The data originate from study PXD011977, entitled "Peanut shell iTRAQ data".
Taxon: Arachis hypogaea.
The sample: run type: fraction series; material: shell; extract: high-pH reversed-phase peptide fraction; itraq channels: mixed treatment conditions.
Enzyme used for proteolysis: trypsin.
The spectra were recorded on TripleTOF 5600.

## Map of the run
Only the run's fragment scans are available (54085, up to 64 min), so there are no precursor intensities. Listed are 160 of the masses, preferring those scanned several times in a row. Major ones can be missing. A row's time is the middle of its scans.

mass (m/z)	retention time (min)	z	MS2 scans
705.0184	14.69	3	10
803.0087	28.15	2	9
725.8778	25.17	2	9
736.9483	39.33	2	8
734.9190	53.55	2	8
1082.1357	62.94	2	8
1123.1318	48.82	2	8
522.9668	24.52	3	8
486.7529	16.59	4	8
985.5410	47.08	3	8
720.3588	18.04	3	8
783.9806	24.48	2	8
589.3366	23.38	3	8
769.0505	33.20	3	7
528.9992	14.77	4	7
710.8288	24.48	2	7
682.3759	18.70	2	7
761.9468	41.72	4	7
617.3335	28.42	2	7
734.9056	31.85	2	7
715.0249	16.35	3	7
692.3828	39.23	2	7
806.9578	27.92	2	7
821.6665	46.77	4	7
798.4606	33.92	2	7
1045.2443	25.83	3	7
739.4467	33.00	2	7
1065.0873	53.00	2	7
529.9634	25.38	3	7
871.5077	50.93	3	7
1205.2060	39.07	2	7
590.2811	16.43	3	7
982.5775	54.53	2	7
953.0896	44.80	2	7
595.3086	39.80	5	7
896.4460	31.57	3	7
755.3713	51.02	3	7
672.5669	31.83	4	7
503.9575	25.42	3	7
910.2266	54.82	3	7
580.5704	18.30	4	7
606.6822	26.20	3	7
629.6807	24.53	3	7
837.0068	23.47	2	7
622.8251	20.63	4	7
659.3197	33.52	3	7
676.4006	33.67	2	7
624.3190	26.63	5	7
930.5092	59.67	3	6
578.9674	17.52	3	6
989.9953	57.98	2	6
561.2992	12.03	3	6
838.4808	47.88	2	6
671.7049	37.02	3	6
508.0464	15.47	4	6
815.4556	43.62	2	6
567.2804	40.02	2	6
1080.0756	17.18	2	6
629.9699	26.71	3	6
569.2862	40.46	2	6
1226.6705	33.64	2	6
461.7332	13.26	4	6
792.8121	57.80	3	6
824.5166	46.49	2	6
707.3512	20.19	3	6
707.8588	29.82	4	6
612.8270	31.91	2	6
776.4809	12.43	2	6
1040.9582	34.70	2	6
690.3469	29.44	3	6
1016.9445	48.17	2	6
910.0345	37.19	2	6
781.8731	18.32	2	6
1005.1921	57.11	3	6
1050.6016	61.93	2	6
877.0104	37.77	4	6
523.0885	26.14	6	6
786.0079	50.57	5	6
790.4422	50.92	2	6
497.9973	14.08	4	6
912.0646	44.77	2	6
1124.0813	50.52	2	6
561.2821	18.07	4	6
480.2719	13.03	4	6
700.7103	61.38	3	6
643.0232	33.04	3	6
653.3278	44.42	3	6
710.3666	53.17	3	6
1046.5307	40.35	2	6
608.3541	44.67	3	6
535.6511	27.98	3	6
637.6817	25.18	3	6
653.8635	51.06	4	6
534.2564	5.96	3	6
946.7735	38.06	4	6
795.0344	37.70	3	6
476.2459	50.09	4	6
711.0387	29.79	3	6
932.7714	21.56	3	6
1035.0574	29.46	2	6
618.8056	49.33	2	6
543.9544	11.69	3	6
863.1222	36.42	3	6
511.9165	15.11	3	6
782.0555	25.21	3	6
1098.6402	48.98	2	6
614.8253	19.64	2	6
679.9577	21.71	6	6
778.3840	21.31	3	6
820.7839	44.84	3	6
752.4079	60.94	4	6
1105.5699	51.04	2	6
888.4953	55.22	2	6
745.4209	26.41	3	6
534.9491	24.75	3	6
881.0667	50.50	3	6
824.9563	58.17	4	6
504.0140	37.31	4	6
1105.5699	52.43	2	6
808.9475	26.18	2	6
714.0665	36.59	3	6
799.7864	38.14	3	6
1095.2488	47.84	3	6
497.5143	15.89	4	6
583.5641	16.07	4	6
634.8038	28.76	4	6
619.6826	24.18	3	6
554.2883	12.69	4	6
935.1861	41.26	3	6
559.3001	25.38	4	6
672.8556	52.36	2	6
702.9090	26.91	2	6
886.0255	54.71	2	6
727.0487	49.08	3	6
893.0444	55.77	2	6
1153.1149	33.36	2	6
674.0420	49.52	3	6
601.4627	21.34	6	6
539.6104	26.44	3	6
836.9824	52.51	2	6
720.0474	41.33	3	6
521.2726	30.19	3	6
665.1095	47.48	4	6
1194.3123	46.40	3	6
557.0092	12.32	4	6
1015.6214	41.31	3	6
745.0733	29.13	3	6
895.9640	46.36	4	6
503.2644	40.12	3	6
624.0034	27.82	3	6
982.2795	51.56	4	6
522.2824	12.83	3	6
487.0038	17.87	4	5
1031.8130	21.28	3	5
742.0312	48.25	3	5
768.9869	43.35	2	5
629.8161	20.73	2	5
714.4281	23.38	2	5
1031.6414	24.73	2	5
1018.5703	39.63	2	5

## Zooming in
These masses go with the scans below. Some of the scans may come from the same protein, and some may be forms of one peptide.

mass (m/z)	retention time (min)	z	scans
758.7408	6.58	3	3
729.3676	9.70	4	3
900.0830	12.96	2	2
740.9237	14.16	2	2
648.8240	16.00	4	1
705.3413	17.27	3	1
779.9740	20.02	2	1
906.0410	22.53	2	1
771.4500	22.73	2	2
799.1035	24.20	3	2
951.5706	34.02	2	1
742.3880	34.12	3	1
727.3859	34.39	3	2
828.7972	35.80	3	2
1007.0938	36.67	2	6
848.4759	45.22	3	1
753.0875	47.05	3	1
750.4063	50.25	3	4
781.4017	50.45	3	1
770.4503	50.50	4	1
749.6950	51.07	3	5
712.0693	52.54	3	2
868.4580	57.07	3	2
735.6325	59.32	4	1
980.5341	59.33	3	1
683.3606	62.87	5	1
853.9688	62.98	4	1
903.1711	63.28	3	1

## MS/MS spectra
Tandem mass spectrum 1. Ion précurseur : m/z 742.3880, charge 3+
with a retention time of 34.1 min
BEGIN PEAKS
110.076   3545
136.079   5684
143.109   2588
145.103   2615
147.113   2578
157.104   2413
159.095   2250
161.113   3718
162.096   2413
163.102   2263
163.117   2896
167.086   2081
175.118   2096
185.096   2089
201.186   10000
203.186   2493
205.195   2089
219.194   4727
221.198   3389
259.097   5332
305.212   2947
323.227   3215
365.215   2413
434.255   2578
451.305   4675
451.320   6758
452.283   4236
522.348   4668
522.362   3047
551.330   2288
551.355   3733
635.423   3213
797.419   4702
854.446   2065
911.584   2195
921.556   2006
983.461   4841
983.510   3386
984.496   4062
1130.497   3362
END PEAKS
Proposed peptide: (+304.21)-FVMDGEM(+15.99)PSYLLAK(+304.21) (confidence 99%)
Fragment ions: [(451.320, "y1"), (522.348, "y2"), (911.584, "y5"), (452.283, "b1"), (551.355, "b2"), (797.419, "b4"), (854.446, "b5"), (1130.497, "b7"), (305.212, "whole tag")]

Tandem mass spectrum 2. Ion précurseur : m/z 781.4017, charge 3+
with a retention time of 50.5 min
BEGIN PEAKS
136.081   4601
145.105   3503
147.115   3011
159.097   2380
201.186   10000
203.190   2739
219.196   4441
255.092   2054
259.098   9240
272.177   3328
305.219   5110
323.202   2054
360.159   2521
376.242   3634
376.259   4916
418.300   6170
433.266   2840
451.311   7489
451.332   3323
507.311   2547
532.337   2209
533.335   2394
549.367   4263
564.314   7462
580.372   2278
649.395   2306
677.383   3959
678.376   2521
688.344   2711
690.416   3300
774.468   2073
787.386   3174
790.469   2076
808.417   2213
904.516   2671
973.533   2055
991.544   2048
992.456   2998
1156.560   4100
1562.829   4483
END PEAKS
Proposed peptide: (+304.21)-QVLQYFTGWQSIARPED (confidence 60%); else other (confidence 40%)
Fragment ions: [(787.386, "y7"), (433.266, "b1"), (532.337, "b2")]

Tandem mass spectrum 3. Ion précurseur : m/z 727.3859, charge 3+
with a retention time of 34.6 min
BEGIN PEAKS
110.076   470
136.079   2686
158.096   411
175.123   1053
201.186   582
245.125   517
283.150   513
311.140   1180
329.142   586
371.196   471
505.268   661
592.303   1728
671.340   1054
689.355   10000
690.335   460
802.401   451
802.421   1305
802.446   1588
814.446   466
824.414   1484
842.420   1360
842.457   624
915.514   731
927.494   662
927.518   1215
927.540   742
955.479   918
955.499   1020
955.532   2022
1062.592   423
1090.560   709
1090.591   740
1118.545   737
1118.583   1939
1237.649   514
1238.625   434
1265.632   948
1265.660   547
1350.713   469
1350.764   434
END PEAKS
Proposed peptide: VDRPVSTSIYFLLPSGSVSR (confidence 90%)
Fragment ions: [(505.268, "y5"), (592.303, "y6"), (689.355, "y7"), (802.446, "y8"), (915.514, "y9"), (1062.592, "y10"), (955.532, "b9"), (1118.583, "b10"), (1265.660, "b11"), (245.125, "y2-NH3"), (671.340, "y7-H2O"), (824.414, "b8-H2O"), (927.518, "a9"), (1237.649, "a11"), (1090.591, "precursor²⁺"), (311.140, "YF internal"), (329.142, "PSGS internal")]

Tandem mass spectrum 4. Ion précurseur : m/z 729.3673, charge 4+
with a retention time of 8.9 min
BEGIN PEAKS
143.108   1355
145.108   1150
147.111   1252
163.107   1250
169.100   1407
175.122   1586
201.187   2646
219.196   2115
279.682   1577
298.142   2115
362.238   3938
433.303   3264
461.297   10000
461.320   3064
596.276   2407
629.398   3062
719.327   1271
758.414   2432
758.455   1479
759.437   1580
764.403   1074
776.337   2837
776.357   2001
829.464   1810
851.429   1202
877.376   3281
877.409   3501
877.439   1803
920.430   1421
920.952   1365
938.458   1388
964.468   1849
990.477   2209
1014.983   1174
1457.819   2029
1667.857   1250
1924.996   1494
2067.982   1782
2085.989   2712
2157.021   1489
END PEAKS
Proposed peptide: (+304.21)-GVPAEAGTSSSK(+304.21)EDITGGSAEAER (confidence 99%)
Fragment ions: [(175.122, "y1"), (719.327, "y7"), (776.357, "y8"), (877.409, "y9"), (990.477, "y10"), (877.439, "y14²⁺"), (920.952, "y15²⁺"), (964.468, "y16²⁺"), (1014.983, "y17²⁺"), (2085.989, "y18"), (2157.021, "y19"), (362.238, "b1"), (461.297, "b2"), (629.398, "b4"), (758.414, "b5"), (829.464, "b6"), (1924.996, "b14"), (2067.982, "y18-H2O"), (433.303, "a2"), (764.403, "SK(+304.21)ED internal")]

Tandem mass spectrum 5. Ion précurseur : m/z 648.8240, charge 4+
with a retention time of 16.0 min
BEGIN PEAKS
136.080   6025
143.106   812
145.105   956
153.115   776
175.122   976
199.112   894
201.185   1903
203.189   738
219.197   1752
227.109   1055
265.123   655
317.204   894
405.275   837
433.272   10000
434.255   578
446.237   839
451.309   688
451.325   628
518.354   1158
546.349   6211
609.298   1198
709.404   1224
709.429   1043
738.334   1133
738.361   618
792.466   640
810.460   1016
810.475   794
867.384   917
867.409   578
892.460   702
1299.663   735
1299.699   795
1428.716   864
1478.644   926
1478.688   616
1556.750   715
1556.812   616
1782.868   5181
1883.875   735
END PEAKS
Proposed peptide: (+304.21)-QLYTPEQEK(+304.21)EEYEAAR (confidence 99%)
Fragment ions: [(175.122, "y1"), (446.237, "y4"), (609.298, "y5"), (738.334, "y6"), (867.384, "y7"), (1299.699, "y8"), (1428.716, "y9"), (1556.812, "y10"), (1782.868, "y12"), (433.272, "b1"), (546.349, "b2"), (709.429, "b3"), (810.460, "b4"), (792.466, "b4-H2O"), (405.275, "a1"), (518.354, "a2")]

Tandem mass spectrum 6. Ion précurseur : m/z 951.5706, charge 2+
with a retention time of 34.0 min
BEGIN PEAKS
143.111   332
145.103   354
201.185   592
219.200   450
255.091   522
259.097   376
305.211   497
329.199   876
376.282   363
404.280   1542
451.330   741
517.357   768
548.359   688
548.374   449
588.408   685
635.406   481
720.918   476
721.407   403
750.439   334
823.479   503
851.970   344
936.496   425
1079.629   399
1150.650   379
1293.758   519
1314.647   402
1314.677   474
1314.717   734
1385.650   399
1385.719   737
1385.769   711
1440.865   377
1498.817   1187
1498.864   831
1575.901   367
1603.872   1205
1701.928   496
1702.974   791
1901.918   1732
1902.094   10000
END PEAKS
Proposed peptide: (+304.21)-VIAGASLYGGPGLIPGR (confidence 90%)
Fragment ions: [(329.199, "y3"), (823.479, "y9"), (1314.717, "y14"), (1385.769, "y15"), (1498.817, "y16"), (404.280, "b1"), (517.357, "b2"), (588.408, "b3"), (1079.629, "b8"), (376.282, "a1"), (305.211, "whole tag")]

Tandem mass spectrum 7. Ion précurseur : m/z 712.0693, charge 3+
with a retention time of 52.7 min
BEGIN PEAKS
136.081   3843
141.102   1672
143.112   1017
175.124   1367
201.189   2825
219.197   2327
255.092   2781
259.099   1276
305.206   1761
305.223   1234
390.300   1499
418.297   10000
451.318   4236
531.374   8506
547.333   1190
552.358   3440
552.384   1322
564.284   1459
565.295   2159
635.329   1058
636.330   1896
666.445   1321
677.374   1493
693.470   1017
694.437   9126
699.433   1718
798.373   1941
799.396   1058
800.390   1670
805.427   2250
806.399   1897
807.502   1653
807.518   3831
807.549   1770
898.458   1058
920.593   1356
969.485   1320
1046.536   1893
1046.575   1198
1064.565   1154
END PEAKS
Proposed peptide: (+304.21)-LLYLLNQGDTFTK(+304.21) (confidence 99%)
Fragment ions: [(451.318, "y1"), (552.358, "y2"), (699.433, "y3"), (418.297, "b1"), (531.374, "b2"), (694.437, "b3"), (807.518, "b4"), (920.593, "b5"), (898.458, "y5-NH3"), (390.300, "a1"), (666.445, "a3")]

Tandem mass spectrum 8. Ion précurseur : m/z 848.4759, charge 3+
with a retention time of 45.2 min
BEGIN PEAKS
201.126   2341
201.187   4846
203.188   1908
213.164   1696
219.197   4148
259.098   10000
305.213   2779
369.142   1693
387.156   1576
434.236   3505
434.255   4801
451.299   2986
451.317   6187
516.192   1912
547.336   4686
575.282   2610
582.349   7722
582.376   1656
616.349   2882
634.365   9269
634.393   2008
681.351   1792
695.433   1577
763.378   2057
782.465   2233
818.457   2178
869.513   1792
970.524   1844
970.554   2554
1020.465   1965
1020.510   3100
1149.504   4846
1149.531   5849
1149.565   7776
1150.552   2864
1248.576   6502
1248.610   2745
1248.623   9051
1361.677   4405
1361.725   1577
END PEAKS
Proposed peptide: (+304.21)-ELSPSSDEVIIVTSSLMK(+304.21) (confidence 99%)
Fragment ions: [(451.317, "y1"), (582.349, "y2"), (695.433, "y3"), (782.465, "y4"), (869.513, "y5"), (970.554, "y6"), (434.255, "b1"), (547.336, "b2"), (634.365, "b3"), (818.457, "b5"), (1020.510, "b7"), (1149.565, "b8"), (1248.623, "b9"), (1361.725, "b10"), (616.349, "b3-H2O"), (516.192, "PSSDE internal"), (305.213, "whole tag")]

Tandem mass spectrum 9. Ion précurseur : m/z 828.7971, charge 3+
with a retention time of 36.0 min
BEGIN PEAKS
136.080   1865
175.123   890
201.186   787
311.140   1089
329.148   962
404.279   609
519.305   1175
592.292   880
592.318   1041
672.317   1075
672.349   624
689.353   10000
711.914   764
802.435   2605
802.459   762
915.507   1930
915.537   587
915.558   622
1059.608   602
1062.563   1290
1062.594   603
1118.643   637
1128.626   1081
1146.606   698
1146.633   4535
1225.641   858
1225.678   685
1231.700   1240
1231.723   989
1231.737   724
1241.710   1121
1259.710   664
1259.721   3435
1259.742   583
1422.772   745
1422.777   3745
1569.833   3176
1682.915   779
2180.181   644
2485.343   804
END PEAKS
Relative to scan 3, this peptide measures about 304.23 Da heavier. Shared peaks include that scan's y6, y7, y8 and y10.
Proposed peptide: (+304.21)-VDRPVSTSIYFLLPSGSVSR (confidence 90%)
Fragment ions: [(592.292, "y6"), (689.353, "y7"), (802.435, "y8"), (915.537, "y9"), (1062.594, "y10"), (1225.641, "y11"), (404.279, "b1"), (519.305, "b2"), (1059.608, "b7"), (1146.633, "b8"), (1259.721, "b9"), (1422.777, "b10"), (1569.833, "b11"), (1682.915, "b12"), (1062.563, "b17²⁺"), (672.317, "y7-NH3"), (1128.626, "b8-H2O"), (1241.710, "b9-H2O"), (1118.643, "a8"), (1231.723, "a9")]

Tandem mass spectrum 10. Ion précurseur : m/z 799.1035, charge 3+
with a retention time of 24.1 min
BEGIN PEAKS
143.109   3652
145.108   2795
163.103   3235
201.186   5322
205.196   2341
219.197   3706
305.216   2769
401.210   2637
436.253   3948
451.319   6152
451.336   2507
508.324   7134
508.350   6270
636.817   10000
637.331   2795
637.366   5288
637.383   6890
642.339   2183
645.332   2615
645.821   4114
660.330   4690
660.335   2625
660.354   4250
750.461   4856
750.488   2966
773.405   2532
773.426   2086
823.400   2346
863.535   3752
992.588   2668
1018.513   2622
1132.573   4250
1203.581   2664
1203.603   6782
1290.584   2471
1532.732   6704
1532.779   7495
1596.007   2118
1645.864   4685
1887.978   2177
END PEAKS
Proposed peptide: (+304.21)-MSHISTGGGASLELLEGK(+304.21) (confidence 99%)
Fragment ions: [(451.319, "y1"), (637.383, "y3"), (750.461, "y4"), (863.535, "y5"), (992.588, "y6"), (436.253, "b1"), (660.335, "b3"), (773.426, "b4"), (1018.513, "b7"), (1132.573, "b9"), (1203.603, "b10"), (645.821, "b11²⁺"), (1532.779, "b13"), (1645.864, "b14"), (1887.978, "b16"), (642.339, "b3-H2O"), (636.817, "b11-H2O²⁺")]

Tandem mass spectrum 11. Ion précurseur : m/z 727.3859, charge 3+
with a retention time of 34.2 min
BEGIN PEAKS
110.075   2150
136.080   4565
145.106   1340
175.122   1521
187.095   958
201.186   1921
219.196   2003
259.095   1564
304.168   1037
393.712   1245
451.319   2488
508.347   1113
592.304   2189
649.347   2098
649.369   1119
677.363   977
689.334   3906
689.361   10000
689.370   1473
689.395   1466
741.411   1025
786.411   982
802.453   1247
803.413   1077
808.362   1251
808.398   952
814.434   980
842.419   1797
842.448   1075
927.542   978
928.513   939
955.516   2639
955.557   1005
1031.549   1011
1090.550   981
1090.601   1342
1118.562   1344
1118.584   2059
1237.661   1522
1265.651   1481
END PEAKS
The same precursor as scan 3 and at about the same time. Recurring here: that scan's b9, b10, b11, y6, y7 and y8.
Proposed peptide: VDRPVSTSIYFLLPSGSVSR (confidence 90%)
Fragment ions: [(175.122, "y1"), (592.304, "y6"), (689.361, "y7"), (802.453, "y8"), (842.448, "b8"), (955.516, "b9"), (1118.584, "b10"), (1265.651, "b11"), (1237.661, "a11")]

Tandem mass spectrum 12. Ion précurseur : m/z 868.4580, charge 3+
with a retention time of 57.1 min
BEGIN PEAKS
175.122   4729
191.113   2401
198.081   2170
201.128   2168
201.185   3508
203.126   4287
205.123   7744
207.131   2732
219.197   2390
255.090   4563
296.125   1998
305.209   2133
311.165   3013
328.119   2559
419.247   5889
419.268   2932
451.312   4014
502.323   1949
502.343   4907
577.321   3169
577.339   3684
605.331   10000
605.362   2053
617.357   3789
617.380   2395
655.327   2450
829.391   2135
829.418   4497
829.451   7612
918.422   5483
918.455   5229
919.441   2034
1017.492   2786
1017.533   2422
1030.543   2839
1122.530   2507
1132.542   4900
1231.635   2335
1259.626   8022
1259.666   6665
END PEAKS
Proposed peptide: (+304.21)-NWPSELLDIVDSTPDDTIIR (confidence 99%)
Fragment ions: [(175.122, "y1"), (502.343, "y4"), (617.357, "y5"), (829.451, "y7"), (1017.533, "y9"), (1132.542, "y10"), (1231.635, "y11"), (419.268, "b1"), (605.331, "b2"), (918.455, "b5"), (1259.666, "b8"), (577.339, "a2"), (328.119, "PDD internal")]

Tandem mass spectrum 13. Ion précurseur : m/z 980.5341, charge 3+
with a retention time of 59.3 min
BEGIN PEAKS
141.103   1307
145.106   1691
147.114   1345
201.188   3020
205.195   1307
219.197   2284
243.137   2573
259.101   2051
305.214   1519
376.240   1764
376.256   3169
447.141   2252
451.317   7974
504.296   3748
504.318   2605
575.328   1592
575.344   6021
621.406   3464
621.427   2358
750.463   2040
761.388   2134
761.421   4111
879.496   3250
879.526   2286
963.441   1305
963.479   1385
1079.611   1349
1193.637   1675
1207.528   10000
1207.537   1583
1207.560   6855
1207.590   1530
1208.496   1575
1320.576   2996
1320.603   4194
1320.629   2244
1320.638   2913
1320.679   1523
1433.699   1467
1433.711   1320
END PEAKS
Proposed peptide: (+304.21)-AQAWSDEDLLEALNSLEEGLK(+304.21) (confidence 99%)
Fragment ions: [(451.317, "y1"), (621.427, "y3"), (750.463, "y4"), (879.496, "y5"), (1079.611, "y7"), (376.256, "b1"), (504.318, "b2"), (575.344, "b3"), (761.421, "b4"), (963.479, "b6"), (1207.560, "b8"), (1320.638, "b9"), (1433.711, "b10"), (305.214, "whole tag")]

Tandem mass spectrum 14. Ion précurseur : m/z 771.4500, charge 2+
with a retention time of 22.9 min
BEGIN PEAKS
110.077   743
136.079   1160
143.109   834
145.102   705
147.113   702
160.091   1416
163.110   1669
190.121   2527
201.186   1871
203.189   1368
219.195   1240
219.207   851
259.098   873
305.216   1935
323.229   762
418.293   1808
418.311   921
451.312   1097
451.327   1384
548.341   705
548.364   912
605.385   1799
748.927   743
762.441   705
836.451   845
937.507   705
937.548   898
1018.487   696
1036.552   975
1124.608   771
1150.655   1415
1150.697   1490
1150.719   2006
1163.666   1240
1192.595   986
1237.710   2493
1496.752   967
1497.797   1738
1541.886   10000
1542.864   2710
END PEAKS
Proposed peptide: (+304.21)-LSFGLDGPK(+304.21) (confidence 90%)
Fragment ions: [(451.312, "y1"), (548.364, "y2"), (605.385, "y3"), (1124.608, "y8"), (418.293, "b1"), (937.507, "b6"), (762.441, "precursor-H2O²⁺"), (1541.886, "precursor")]

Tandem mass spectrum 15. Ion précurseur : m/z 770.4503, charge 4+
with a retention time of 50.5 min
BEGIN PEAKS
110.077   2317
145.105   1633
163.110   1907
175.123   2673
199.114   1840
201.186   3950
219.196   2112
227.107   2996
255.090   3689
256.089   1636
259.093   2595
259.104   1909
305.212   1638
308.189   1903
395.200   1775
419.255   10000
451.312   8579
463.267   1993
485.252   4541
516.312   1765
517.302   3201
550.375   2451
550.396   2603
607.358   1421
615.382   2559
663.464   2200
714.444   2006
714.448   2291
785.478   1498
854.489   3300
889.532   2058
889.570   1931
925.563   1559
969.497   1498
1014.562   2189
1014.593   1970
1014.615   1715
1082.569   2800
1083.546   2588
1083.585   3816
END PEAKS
Proposed peptide: (+304.21)-NPVVASAALVSGIHLLQTNPEIVK(+304.21) (confidence 90%)
Fragment ions: [(451.312, "y1"), (550.396, "y2"), (663.464, "y3"), (889.570, "y5"), (419.255, "b1"), (516.312, "b2"), (615.382, "b3"), (714.444, "b4"), (785.478, "b5"), (1014.593, "b8"), (854.489, "b6-H2O"), (305.212, "whole tag")]

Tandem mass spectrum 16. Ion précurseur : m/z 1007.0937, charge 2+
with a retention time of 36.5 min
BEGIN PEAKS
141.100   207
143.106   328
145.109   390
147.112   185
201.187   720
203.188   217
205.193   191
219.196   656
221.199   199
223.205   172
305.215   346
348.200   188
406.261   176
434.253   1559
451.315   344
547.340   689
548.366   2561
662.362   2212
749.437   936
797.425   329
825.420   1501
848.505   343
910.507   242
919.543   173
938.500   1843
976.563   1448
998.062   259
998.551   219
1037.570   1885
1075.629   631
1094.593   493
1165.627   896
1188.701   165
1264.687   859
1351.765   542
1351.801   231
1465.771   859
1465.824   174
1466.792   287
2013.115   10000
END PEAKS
Proposed peptide: (+304.21)-ELDYLVGAVSNPK(+304.21) (confidence 99%)
Fragment ions: [(451.315, "y1"), (548.366, "y2"), (749.437, "y4"), (848.505, "y5"), (919.543, "y6"), (976.563, "y7"), (1075.629, "y8"), (1188.701, "y9"), (1351.765, "y10"), (1466.792, "y11"), (434.253, "b1"), (547.340, "b2"), (662.362, "b3"), (825.420, "b4"), (938.500, "b5"), (1037.570, "b6"), (1094.593, "b7"), (1165.627, "b8"), (1264.687, "b9"), (1465.771, "b11"), (406.261, "a1"), (797.425, "a4"), (910.507, "a5"), (998.062, "precursor-H2O²⁺"), (998.551, "precursor-NH3²⁺")]

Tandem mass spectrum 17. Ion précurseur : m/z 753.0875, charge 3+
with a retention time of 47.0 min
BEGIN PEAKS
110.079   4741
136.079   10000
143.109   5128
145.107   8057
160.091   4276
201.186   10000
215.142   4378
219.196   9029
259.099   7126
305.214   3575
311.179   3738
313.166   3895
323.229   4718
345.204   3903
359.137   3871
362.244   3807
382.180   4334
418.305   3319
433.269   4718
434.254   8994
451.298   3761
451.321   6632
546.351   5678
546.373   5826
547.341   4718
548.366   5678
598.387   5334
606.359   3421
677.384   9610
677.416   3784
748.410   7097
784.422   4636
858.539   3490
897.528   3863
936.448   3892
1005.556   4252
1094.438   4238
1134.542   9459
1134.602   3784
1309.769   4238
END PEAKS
Proposed peptide: (+304.21)-GALMVNDELLLEGFK(+304.21) (confidence 45%); else (+304.21)-GALMVNDELILEGFK(+304.21) (confidence 45%)
These differ only by I and L, which have the same mass.
Fragment ions, taking the likeliest candidate: [(451.321, "y1"), (598.387, "y2"), (897.528, "y5"), (433.269, "b2"), (546.351, "b3"), (677.384, "b4")]

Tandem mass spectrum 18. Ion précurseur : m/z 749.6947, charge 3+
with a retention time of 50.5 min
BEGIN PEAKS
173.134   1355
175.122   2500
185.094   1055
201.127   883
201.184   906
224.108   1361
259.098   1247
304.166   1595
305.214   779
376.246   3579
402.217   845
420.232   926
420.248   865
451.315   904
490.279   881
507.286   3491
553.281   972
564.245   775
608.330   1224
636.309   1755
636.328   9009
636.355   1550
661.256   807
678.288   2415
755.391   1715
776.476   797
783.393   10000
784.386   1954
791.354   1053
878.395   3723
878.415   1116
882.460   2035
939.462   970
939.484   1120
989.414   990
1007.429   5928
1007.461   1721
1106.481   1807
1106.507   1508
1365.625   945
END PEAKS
Proposed peptide: (+304.21)-AMEFVGTTVESLNMEER (confidence 99%)
Fragment ions: [(304.166, "y2"), (564.245, "y4"), (678.288, "y5"), (791.354, "y6"), (878.395, "y7"), (1007.429, "y8"), (1106.507, "y9"), (1365.625, "y12"), (376.246, "b1"), (507.286, "b2"), (636.328, "b3"), (783.393, "b4"), (882.460, "b5"), (939.484, "b6"), (661.256, "y5-NH3"), (989.414, "y8-H2O"), (608.330, "a3")]

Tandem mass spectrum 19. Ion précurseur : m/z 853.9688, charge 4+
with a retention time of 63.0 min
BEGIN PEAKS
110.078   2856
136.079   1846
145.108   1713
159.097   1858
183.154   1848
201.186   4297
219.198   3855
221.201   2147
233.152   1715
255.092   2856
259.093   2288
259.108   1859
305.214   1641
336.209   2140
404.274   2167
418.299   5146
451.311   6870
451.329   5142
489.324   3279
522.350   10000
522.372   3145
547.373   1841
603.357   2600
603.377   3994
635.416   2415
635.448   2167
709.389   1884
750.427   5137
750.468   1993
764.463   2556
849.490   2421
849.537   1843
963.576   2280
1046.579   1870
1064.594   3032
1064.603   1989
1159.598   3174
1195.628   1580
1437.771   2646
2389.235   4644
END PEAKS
Proposed peptide: (+304.21)-LANFVNTPLYVVHVMSIDAMEEIAK(+304.21) (confidence 90%)
Fragment ions: [(451.311, "y1"), (522.350, "y2"), (635.448, "y3"), (418.299, "b1"), (603.377, "b3"), (1064.603, "b7"), (1046.579, "b7-H2O"), (305.214, "whole tag")]

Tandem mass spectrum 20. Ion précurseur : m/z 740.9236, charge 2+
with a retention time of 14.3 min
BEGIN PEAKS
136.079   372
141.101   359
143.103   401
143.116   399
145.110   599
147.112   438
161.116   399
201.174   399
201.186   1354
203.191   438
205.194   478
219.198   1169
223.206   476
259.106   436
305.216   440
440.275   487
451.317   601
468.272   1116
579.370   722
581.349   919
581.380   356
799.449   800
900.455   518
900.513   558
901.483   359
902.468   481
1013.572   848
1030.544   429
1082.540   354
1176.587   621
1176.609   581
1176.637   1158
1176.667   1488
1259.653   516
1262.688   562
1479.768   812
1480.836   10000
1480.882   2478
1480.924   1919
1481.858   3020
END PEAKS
Proposed peptide: (+304.21)-YLTGYGAK(+304.21) (confidence 90%)
Fragment ions: [(451.317, "y1"), (579.370, "y3"), (799.449, "y5"), (900.513, "y6"), (1013.572, "y7"), (468.272, "b1"), (581.349, "b2"), (902.468, "b5"), (1030.544, "b7"), (440.275, "a1")]

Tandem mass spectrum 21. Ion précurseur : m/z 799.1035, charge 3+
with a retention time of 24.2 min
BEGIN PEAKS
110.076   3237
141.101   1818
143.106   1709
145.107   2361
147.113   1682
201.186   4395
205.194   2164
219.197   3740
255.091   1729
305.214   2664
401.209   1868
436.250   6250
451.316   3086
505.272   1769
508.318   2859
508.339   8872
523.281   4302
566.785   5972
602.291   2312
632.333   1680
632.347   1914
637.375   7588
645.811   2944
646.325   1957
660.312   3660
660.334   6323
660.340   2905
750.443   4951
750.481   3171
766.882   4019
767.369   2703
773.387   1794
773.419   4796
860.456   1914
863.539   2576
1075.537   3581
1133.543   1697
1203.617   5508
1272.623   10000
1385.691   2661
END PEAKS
Same precursor as scan 10 and at about the same time. The peaks in common include that scan's b1, b3, b4, b10, b11²⁺, y1, y3 and y5.
Proposed peptide: (+304.21)-MSHISTGGGASLELLEGK(+304.21) (confidence 99%)
Fragment ions: [(451.316, "y1"), (508.339, "y2"), (637.375, "y3"), (863.539, "y5"), (436.250, "b1"), (523.281, "b2"), (660.340, "b3"), (773.419, "b4"), (860.456, "b5"), (1075.537, "b8"), (566.785, "b9²⁺"), (1203.617, "b10"), (645.811, "b11²⁺"), (766.882, "b13²⁺"), (505.272, "b2-H2O"), (1272.623, "b11-H2O"), (1385.691, "b12-H2O"), (632.347, "a3")]

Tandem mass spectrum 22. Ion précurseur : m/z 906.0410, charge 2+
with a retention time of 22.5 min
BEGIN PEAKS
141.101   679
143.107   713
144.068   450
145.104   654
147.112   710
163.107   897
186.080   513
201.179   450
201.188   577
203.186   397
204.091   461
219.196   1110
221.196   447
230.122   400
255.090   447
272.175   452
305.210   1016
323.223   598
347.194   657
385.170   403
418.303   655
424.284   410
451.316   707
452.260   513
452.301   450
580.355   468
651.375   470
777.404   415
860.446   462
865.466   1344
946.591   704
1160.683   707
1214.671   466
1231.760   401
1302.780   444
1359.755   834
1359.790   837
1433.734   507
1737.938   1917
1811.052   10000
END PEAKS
Proposed peptide: (+304.21)-FGAAVDELK(+304.21)PR (confidence 98%)
Fragment ions: [(272.175, "y2"), (946.591, "y5"), (1160.683, "y7"), (1302.780, "y9"), (1359.790, "y10"), (651.375, "b4"), (865.466, "b6"), (424.284, "a1"), (1811.052, "precursor"), (305.210, "whole tag")]

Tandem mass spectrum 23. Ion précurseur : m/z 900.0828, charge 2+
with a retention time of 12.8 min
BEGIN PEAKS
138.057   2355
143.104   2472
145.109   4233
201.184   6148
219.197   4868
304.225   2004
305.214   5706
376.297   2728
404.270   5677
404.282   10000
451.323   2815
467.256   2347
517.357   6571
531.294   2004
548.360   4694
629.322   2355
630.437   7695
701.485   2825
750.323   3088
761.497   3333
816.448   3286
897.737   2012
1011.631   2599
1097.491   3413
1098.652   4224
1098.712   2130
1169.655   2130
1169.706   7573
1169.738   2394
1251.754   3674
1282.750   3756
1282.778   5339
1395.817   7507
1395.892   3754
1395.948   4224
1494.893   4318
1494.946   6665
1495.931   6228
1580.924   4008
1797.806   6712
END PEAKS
Proposed peptide: (+304.21)-VILASHLGRPK(+304.21) (confidence 99%)
Fragment ions: [(451.323, "y1"), (548.360, "y2"), (761.497, "y4"), (1011.631, "y6"), (1098.652, "y7"), (1169.706, "y8"), (1282.778, "y9"), (1395.892, "y10"), (404.282, "b1"), (517.357, "b2"), (630.437, "b3"), (701.485, "b4")]

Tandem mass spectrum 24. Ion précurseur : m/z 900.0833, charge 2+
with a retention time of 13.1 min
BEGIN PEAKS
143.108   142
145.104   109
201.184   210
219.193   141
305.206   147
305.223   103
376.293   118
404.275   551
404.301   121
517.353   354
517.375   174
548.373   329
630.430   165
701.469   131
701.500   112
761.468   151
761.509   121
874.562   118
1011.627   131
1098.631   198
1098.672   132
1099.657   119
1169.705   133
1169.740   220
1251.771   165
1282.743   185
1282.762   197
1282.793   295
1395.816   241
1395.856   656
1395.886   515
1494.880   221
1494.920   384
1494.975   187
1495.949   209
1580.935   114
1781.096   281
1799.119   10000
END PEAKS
The same precursor as scan 23 and at about the same time. The peaks in common include scan 23's b1, y2, y6, y7, y8, y9 and y10.
Proposed peptide: (+304.21)-VILASHLGRPK(+304.21) (confidence 90%)
Fragment ions: [(548.373, "y2"), (874.562, "y5"), (1011.627, "y6"), (1098.672, "y7"), (1169.705, "y8"), (1282.793, "y9"), (1395.886, "y10"), (404.275, "b1"), (517.375, "b2"), (1251.771, "b9"), (376.293, "a1")]

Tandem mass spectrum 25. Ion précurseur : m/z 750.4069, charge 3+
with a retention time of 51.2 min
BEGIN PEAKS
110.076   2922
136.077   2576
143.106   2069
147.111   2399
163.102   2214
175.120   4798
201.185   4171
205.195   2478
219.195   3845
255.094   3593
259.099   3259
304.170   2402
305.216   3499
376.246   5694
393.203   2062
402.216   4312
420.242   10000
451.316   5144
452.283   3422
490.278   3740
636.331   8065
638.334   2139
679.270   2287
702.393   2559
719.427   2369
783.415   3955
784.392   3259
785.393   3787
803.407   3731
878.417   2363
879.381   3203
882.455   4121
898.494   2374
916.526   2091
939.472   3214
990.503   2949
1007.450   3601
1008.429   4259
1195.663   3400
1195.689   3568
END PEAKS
Proposed peptide: (+304.21)-DPNATIVMLATGTGIAPFR (confidence 60%); else other (confidence 40%)
Fragment ions: [(175.120, "y1"), (490.278, "y4"), (420.242, "b1"), (803.407, "b5"), (402.216, "y3-NH3"), (898.494, "b6-H2O")]

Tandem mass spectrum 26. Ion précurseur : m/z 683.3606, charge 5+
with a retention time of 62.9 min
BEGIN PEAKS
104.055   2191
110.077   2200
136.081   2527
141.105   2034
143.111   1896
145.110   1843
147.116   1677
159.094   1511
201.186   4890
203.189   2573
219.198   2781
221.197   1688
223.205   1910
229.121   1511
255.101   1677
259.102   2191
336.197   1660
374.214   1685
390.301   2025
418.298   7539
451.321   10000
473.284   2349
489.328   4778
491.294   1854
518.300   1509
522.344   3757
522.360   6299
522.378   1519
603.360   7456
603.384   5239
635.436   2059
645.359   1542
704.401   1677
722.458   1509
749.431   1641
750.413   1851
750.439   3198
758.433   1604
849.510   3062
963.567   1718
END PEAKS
The same neutral mass as scan 19, at another charge and at about the same time. The peaks in common include scan 19's b1, b3, y1, y2 and y3.
Proposed peptide: (+304.21)-LANFVNTPLYVVHVMSIDAMEEIAK(+304.21) (confidence 90%)
Fragment ions: [(451.321, "y1"), (522.360, "y2"), (635.436, "y3"), (418.298, "b1"), (489.328, "b2"), (603.384, "b3"), (750.439, "b4"), (849.510, "b5"), (963.567, "b6"), (390.301, "a1"), (229.121, "ID internal"), (104.055, "immonium M")]

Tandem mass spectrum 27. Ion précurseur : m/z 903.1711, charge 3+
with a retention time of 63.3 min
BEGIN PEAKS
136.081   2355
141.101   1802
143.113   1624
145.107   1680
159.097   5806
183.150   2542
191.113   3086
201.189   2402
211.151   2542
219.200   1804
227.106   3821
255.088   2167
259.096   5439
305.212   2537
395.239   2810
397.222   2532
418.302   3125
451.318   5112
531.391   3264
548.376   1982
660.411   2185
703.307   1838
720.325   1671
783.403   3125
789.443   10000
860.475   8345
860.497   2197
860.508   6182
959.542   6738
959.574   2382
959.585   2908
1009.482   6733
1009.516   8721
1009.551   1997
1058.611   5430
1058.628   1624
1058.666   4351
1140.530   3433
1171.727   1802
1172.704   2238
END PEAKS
Proposed peptide: (+304.21)-LLEEAVVLPLWMPEYFQGIR (confidence 99%)
Fragment ions: [(783.403, "y6"), (1009.516, "y8"), (1140.530, "y9"), (418.302, "b1"), (531.391, "b2"), (660.411, "b3"), (860.508, "b5"), (959.574, "b6"), (1058.628, "b7"), (1171.727, "b8"), (397.222, "PLW internal"), (305.212, "whole tag")]

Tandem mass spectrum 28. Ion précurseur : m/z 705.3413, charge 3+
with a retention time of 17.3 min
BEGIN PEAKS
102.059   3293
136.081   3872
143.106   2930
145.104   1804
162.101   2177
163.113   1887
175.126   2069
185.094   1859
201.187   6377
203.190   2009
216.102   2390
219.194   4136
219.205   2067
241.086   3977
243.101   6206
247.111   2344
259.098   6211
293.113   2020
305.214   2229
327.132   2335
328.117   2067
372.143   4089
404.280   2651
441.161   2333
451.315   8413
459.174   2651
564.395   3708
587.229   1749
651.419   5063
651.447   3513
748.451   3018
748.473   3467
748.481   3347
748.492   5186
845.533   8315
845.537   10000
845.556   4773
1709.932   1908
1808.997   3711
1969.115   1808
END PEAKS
Proposed peptide: (+42.01)-AEESQYETSTTPPSLK(+304.21) (confidence 99%)
Fragment ions: [(451.315, "y1"), (564.395, "y2"), (651.447, "y3"), (748.492, "y4"), (845.537, "y5"), (243.101, "b2"), (372.143, "b3"), (459.174, "b4"), (587.229, "b5"), (441.161, "b4-H2O"), (305.214, "whole tag")]

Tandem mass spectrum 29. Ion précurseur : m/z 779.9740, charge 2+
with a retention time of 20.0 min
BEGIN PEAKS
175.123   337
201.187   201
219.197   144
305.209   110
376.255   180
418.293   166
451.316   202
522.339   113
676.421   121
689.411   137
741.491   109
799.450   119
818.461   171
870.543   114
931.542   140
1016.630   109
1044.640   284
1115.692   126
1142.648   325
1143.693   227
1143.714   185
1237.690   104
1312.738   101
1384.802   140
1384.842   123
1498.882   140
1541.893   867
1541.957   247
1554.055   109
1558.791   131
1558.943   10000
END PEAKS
Proposed peptide: (+304.21)-IRDEILVIQR (confidence 90%)
Fragment ions: [(741.491, "y6"), (870.543, "y7"), (418.293, "b1"), (689.411, "b3"), (818.461, "b4"), (931.542, "b5"), (1044.640, "b6"), (1143.714, "b7"), (1384.842, "b9"), (1016.630, "a6"), (1115.692, "a7"), (1558.943, "precursor"), (305.209, "whole tag")]

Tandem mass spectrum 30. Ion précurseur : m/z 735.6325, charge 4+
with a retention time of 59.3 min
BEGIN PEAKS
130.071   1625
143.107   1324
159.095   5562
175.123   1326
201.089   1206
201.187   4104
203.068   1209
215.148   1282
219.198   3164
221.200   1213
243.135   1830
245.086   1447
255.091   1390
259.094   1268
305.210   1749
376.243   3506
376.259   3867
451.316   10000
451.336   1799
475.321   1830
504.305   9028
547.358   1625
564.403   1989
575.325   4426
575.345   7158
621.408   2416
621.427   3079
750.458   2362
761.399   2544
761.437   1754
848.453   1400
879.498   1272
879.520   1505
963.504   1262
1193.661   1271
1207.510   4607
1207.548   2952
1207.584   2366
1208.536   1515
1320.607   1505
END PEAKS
Same neutral mass as scan 13, in a different charge state and at about the same time. Recurring here: that scan's b2, b3, b4, b8, y1, y3, y4 and y5.
Proposed peptide: (+304.21)-AQAWSDEDLLEALNSLEEGLK(+304.21) (confidence 99%)
Fragment ions: [(451.316, "y1"), (564.403, "y2"), (621.427, "y3"), (750.458, "y4"), (879.498, "y5"), (1193.661, "y8"), (376.243, "b1"), (504.305, "b2"), (575.345, "b3"), (761.437, "b4"), (848.453, "b5"), (1207.548, "b8"), (1320.607, "b9"), (547.358, "a3"), (243.135, "LE internal"), (305.210, "whole tag")]

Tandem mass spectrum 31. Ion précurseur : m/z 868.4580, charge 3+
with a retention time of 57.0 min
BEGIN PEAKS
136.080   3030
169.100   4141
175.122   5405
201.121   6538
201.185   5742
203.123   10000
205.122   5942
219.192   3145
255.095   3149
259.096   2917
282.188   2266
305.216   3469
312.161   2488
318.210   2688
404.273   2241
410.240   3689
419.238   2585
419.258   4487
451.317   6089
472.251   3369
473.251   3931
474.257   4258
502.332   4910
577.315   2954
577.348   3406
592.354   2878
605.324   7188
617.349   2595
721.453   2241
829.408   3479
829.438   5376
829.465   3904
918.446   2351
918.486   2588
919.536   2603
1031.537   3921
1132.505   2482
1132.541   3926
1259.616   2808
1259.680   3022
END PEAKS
Same precursor as scan 12 and at about the same time. Recurring here: that scan's b2, b5, b8, y1, y4, y5, y7 and y10.
Proposed peptide: (+304.21)-NWPSELLDIVDSTPDDTIIR (confidence 90%)
Fragment ions: [(175.122, "y1"), (502.332, "y4"), (617.349, "y5"), (829.438, "y7"), (1132.541, "y10"), (419.258, "b1"), (605.324, "b2"), (918.446, "b5"), (1031.537, "b6"), (1259.680, "b8"), (577.348, "a2")]

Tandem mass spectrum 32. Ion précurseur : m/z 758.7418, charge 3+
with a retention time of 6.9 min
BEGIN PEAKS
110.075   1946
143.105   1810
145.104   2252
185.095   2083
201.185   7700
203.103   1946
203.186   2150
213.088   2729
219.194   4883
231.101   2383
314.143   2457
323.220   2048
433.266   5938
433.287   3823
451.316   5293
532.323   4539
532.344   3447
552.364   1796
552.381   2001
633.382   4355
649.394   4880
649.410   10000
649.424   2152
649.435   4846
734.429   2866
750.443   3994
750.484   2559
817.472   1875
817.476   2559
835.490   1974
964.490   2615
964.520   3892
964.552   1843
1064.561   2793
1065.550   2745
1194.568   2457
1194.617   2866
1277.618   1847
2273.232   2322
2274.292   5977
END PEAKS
Proposed peptide: (+304.21)-QVTTTETETTQTPTK(+304.21) (confidence 99%)
Fragment ions: [(451.316, "y1"), (552.364, "y2"), (649.424, "y3"), (433.266, "b1"), (532.344, "b2"), (633.382, "b3"), (734.429, "b4"), (835.490, "b5"), (964.520, "b6"), (1194.617, "b8"), (817.472, "b5-H2O")]

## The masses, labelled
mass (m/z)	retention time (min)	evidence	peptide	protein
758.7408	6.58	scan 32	(+304.21)-QVTTTETETTQTPTK(+304.21)	Ferredoxin--NADP reductase, chloroplastic (A0A445EUV7)
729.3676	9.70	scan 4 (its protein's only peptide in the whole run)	(+304.21)-GVPAEAGTSSSK(+304.21)EDITGGSAEAER	Protein kinase domain-containing protein (A0A445EKE5) (rests on one peptide)
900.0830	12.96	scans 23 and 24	(+304.21)-VILASHLGRPK(+304.21)	Phosphoglycerate kinase (A0A444Y0J8)
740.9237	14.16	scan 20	(+304.21)-YLTGYGAK(+304.21)	Phosphoglycerate kinase (A0A444Y0J8)
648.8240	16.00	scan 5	(+304.21)-QLYTPEQEK(+304.21)EEYEAAR	Uncharacterized protein (A0A444ZVR5)
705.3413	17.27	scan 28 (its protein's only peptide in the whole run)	(+42.01)-AEESQYETSTTPPSLK(+304.21)	K Homology domain-containing protein (A0A444YVT5) (rests on one peptide)
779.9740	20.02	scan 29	(+304.21)-IRDEILVIQR	Uncharacterized protein (A0A444ZVR5)
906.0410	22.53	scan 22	(+304.21)-FGAAVDELK(+304.21)PR	Coatomer subunit gamma (A0A445E3K4)
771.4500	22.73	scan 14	(+304.21)-LSFGLDGPK(+304.21)	Coatomer subunit gamma (A0A445E3K4)
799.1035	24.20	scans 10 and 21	(+304.21)-MSHISTGGGASLELLEGK(+304.21)	Phosphoglycerate kinase (A0A444Y0J8)
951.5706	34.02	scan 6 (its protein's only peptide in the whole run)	(+304.21)-VIAGASLYGGPGLIPGR	Subtilisin-like protease SBT1.5 (A0A445ADC0) (rests on one peptide)
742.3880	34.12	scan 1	(+304.21)-FVMDGEM(+15.99)PSYLLAK(+304.21)	Aconitase/3-isopropylmalate dehydratase large subunit alpha/beta/alpha domain-containing protein (A0A445C252)
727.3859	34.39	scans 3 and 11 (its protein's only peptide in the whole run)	VDRPVSTSIYFLLPSGSVSR	DUF985 domain-containing protein (A0A444ZB05) (rests on one peptide)
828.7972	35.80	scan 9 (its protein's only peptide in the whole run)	(+304.21)-VDRPVSTSIYFLLPSGSVSR	DUF985 domain-containing protein (A0A444ZB05) (rests on one peptide)
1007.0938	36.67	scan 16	(+304.21)-ELDYLVGAVSNPK(+304.21)	Phosphoglycerate kinase (A0A444Y0J8)
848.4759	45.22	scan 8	(+304.21)-ELSPSSDEVIIVTSSLMK(+304.21)	Coatomer subunit gamma (A0A445E3K4)
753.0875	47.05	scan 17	(+304.21)-GALMVNDELLLEGFK(+304.21) (I or L uncertain)	dihydropyrimidinase (A0A445C471)
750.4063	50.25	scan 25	(+304.21)-DPNATIVMLATGTGIAPFR (uncertain)	Ferredoxin--NADP reductase, chloroplastic (A0A445EUV7), if the peptide is right
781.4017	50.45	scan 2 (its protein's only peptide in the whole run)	(+304.21)-QVLQYFTGWQSIARPED (uncertain)	Pectate lyase (A0A445AGA9), if the peptide is right (rests on one peptide)
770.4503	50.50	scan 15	(+304.21)-NPVVASAALVSGIHLLQTNPEIVK(+304.21)	Coatomer subunit gamma (A0A445E3K4)
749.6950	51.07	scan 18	(+304.21)-AMEFVGTTVESLNMEER	Aconitase/3-isopropylmalate dehydratase large subunit alpha/beta/alpha domain-containing protein (A0A445C252)
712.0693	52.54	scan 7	(+304.21)-LLYLLNQGDTFTK(+304.21)	Coatomer subunit gamma (A0A445E3K4)
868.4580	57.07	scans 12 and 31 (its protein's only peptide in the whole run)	(+304.21)-NWPSELLDIVDSTPDDTIIR	FAD-binding domain-containing protein (A0A445E4A6) (rests on one peptide)
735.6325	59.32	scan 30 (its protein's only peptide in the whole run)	(+304.21)-AQAWSDEDLLEALNSLEEGLK(+304.21)	V-type proton ATPase subunit H (A0A445APS4) (rests on one peptide)
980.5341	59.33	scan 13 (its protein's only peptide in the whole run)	(+304.21)-AQAWSDEDLLEALNSLEEGLK(+304.21)	V-type proton ATPase subunit H (A0A445APS4) (rests on one peptide)
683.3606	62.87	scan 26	(+304.21)-LANFVNTPLYVVHVMSIDAMEEIAK(+304.21)	dihydropyrimidinase (A0A445C471)
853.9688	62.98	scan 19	(+304.21)-LANFVNTPLYVVHVMSIDAMEEIAK(+304.21)	dihydropyrimidinase (A0A445C471)
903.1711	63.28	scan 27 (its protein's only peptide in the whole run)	(+304.21)-LLEEAVVLPLWMPEYFQGIR	KATNA1 (rests on one peptide)

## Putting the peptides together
- Scans 1 and 18: 2 peptides of Aconitase/3-isopropylmalate dehydratase large subunit alpha/beta/alpha domain-containing protein (Ahy_A08g041269, A0A445C252). These scans cover residues 242-255 and 274-290 of its 537 residues.
- Scans 5 and 29: 2 peptides of Uncharacterized protein (Ahy_B03g062802, A0A444ZVR5). These scans cover residues 240-255 and 684-693 of its 1479 residues.
- Scans 7, 8, 14, 15 and 22: 5 peptides of Coatomer subunit gamma (Ahy_A03g016545, A0A445E3K4). These scans cover residues 53-65, 96-113, 154-177, 503-513 and 853-861 of its 1768 residues.
- Scans 10, 16, 20, 21, 23 and 24: 4 peptides of Phosphoglycerate kinase (Ahy_B08g090732, A0A444Y0J8). These scans cover residues 51-69, 179-191 and 400-417 of its 428 residues.
- Scans 17, 19 and 26: 2 peptides of dihydropyrimidinase (Ahy_A07g031496, A0A445C471). These scans cover residues 206-220 and 276-300 of its 536 residues.